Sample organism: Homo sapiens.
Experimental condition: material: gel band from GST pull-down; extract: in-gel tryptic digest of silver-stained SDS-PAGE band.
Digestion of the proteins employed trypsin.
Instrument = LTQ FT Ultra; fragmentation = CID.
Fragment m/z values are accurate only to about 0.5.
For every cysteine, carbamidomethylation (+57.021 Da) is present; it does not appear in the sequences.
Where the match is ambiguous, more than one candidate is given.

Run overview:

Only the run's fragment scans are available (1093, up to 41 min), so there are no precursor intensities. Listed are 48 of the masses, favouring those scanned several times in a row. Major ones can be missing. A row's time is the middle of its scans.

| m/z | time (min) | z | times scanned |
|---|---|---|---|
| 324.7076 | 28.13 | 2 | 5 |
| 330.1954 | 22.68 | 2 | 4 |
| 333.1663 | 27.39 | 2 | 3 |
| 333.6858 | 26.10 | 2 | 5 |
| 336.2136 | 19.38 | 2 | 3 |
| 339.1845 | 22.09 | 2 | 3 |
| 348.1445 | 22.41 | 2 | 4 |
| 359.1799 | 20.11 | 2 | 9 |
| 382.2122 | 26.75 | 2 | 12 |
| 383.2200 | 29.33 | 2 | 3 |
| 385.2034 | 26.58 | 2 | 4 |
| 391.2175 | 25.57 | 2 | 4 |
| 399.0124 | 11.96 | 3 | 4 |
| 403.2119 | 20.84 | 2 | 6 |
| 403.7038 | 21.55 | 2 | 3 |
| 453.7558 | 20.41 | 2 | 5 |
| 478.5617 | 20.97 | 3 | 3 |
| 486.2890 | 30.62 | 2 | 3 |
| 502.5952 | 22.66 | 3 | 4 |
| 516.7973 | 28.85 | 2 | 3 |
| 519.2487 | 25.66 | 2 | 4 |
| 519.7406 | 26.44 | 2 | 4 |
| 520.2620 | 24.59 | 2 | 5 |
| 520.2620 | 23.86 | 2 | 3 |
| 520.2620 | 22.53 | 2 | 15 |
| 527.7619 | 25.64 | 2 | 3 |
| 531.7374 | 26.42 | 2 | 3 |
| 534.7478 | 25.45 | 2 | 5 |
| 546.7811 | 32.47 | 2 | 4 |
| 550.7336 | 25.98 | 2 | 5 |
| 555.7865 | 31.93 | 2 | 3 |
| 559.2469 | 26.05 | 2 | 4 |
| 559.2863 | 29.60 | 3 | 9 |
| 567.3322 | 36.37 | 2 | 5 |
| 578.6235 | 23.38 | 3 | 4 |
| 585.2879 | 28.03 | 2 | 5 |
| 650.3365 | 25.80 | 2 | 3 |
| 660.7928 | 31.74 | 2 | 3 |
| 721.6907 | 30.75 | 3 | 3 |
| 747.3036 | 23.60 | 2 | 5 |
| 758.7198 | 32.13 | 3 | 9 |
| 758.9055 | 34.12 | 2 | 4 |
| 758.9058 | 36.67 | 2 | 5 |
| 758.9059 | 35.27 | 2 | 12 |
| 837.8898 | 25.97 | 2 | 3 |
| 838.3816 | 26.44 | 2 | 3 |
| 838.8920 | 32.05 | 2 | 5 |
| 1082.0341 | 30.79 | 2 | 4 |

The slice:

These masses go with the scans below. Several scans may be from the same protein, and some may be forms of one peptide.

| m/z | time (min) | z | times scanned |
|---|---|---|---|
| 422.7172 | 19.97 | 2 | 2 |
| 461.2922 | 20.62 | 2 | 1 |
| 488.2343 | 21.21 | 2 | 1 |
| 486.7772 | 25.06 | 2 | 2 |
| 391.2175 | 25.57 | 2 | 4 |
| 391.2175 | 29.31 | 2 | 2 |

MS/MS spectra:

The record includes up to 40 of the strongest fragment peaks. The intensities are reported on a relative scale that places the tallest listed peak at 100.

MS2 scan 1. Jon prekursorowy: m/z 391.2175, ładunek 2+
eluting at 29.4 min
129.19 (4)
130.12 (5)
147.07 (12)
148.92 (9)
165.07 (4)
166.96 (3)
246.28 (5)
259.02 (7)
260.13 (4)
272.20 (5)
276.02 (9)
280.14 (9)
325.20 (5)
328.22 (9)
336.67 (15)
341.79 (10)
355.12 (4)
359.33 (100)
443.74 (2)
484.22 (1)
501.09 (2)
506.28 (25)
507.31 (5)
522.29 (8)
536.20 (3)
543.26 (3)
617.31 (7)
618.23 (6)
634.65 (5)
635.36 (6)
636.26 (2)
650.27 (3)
Likeliest peptide: GAFVLM[Oxidation]K, good
Protein: Stress-70 protein, mitochondrial (HSPA9, P38646)
Fragment matches: y1 147.07, y4 506.28, b3 276.02, y1-NH3 130.12, b6-H2O 617.31, y4 13C 507.31

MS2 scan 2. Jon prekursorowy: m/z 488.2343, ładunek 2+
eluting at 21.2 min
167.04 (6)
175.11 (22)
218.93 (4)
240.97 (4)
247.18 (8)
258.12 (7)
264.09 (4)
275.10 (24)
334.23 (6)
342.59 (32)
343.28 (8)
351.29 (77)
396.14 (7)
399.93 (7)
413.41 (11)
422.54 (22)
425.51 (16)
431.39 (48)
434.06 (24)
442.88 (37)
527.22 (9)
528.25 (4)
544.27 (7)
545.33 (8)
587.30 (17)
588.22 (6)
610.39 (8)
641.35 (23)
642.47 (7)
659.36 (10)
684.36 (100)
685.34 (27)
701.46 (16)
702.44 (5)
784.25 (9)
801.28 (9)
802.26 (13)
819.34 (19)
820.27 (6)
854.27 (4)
Likeliest peptide: unidentified

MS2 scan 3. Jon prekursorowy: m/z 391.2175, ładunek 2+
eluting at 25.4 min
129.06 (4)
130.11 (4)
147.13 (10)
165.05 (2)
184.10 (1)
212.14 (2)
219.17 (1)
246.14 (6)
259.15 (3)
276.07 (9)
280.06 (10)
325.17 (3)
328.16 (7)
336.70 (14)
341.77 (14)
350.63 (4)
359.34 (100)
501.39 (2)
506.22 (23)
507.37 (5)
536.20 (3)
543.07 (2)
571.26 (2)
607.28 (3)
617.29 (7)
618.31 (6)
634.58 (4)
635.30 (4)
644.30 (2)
The same precursor as scan 1, but 4 min earlier. Recurring here: scan 1's b3, y1 and y4.
Likeliest peptide: GAFVLM[Oxidation]K, good
Protein: Stress-70 protein, mitochondrial (HSPA9, P38646)
Fragment matches: y1 147.13, y4 506.22, b3 276.07, b6 635.30, y1-NH3 130.11, b6-H2O 617.29, a6 607.28, y4 13C 507.37

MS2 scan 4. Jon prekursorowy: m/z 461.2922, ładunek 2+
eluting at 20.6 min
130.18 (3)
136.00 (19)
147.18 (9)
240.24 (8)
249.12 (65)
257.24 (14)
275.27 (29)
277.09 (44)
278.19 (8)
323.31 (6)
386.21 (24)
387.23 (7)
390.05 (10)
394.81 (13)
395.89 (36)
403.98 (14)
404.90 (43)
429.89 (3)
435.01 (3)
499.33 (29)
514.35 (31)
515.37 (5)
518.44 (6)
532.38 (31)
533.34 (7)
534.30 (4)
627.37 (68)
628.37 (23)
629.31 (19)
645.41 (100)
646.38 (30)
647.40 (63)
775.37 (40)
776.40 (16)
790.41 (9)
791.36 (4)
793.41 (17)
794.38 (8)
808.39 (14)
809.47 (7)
Likeliest peptide: IYIKEKK, firm
Protein: Sequestosome-1 (SQSTM1, Q13501) (or a close relative)
Fragment matches: y1 147.18, y2 275.27, y3 403.98, y4 532.38, y5 645.41, y5²⁺ 323.31, y6 808.39, y6²⁺ 404.90, b2 277.09, b3 390.05, b4 518.44, b5 647.40, b6 775.37, y2-H2O 257.24, y3-H2O 386.21, y6-H2O 790.41, a2 249.12, immonium Y 136.00, y4 13C 533.34, y5 13C 646.38, b6 13C 776.40, y6 13C 809.47

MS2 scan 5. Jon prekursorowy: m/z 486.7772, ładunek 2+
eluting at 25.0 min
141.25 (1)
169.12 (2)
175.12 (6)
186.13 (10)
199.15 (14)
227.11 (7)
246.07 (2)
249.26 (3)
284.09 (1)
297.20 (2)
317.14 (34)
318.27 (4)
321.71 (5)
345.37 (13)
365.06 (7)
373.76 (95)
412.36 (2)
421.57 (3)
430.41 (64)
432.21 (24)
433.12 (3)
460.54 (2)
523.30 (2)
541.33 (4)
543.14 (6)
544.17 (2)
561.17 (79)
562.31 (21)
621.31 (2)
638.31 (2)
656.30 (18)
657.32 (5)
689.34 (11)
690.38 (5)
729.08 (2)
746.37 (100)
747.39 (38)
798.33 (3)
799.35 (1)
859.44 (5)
Likeliest peptide: LLGKEDAAR, firm
Protein: Sequestosome-1 (SQSTM1, Q13501)
Fragment matches: y1 175.12, y2 246.07, y3 317.14, y4 432.21, y5 561.17, y6 689.34, y6²⁺ 345.37, y7 746.37, y7²⁺ 373.76, y8 859.44, y8²⁺ 430.41, b2 227.11, b4 412.36, b5 541.33, b6 656.30, b8 798.33, y5-H2O 543.14, b5-H2O 523.30, b6-H2O 638.31, a2 199.15, y4 13C 433.12, y5 13C 562.31, b6 13C 657.32, y6 13C 690.38, y7 13C 747.39, b8 13C 799.35

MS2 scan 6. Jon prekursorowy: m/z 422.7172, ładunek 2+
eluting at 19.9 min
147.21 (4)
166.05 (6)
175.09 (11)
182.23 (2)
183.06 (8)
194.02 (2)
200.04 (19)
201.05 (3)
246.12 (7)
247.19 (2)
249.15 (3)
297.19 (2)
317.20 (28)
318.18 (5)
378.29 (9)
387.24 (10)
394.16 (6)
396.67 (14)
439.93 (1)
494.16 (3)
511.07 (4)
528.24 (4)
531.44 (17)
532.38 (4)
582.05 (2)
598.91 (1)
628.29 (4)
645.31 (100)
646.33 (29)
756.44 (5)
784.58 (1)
Likeliest peptide: AQNDVAAR, firm
Protein: RanBP-type and C3HC4-type zinc finger-containing protein 1 (RBCK1, Q9BYM8)
Fragment matches: y1 175.09, y2 246.12, y3 317.20, y5 531.44, y6 645.31, y7²⁺ 387.24, b2 200.04, b5 528.24, y6-NH3 628.29, y7-NH3 756.44, y7-H2O²⁺ 378.29, b2-NH3 183.06, b3-NH3 297.19, y5 13C 532.38, y6 13C 646.33

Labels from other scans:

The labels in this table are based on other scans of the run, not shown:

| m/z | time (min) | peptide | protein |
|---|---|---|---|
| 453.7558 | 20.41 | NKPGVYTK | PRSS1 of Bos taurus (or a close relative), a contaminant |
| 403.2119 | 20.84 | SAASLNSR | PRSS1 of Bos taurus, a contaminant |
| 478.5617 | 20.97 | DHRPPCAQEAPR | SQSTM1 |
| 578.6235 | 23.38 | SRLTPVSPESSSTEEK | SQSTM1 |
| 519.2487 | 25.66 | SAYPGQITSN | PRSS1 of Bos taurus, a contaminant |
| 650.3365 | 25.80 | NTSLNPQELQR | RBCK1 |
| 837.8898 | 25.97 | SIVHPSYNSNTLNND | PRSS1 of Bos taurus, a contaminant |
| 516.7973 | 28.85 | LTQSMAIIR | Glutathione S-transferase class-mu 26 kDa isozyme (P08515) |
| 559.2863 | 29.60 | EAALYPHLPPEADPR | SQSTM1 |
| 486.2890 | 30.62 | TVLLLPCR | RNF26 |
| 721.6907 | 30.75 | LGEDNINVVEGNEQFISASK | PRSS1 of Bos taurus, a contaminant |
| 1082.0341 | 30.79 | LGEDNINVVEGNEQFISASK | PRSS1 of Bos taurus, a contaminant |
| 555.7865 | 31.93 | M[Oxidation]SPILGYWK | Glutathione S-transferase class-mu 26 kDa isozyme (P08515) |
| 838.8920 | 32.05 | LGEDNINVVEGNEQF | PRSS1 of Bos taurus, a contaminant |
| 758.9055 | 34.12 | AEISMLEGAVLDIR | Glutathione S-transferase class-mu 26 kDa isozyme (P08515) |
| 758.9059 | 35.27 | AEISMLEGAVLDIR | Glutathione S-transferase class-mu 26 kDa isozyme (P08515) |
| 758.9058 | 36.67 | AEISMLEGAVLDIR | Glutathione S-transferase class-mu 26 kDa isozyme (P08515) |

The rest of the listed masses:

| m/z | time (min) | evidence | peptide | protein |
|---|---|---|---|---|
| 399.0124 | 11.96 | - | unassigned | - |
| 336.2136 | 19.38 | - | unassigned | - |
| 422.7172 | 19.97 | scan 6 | AQNDVAAR | RBCK1 |
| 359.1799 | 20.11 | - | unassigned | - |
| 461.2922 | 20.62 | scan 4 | IYIKEKK | SQSTM1 (or a close relative) |
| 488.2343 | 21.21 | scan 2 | unassigned | - |
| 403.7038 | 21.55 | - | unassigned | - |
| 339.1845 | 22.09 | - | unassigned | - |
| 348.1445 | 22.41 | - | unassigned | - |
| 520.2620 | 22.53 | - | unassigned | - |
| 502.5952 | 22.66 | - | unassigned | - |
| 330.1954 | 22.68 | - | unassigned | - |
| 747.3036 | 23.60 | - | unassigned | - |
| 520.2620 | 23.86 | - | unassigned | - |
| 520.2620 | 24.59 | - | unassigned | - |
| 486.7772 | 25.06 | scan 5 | LLGKEDAAR | SQSTM1 |
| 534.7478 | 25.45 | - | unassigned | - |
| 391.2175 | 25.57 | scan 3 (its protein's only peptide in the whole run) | GAFVLM[Oxidation]K | HSPA9 (rests on one peptide) |
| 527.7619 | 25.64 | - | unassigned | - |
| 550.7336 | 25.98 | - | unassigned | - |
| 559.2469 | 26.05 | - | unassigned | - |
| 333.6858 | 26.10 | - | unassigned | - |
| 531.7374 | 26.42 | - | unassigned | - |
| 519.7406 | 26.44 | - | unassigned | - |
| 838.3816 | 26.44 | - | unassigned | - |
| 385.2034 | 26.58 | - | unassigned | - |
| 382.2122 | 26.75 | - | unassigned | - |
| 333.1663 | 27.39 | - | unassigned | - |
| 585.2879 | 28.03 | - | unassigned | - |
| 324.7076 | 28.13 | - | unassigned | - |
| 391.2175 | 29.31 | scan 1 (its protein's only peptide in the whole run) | GAFVLM[Oxidation]K | HSPA9 (rests on one peptide) |
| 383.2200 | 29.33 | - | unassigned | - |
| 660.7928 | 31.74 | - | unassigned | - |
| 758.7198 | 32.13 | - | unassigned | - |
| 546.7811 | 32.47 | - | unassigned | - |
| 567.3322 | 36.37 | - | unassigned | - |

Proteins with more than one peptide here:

- Scans 4 and 5: 2 peptides of Sequestosome-1 (SQSTM1, Q13501). These scans cover residues 10-18 and 97-103 of its 440 residues. 1 of the peptides could also come from a close relative.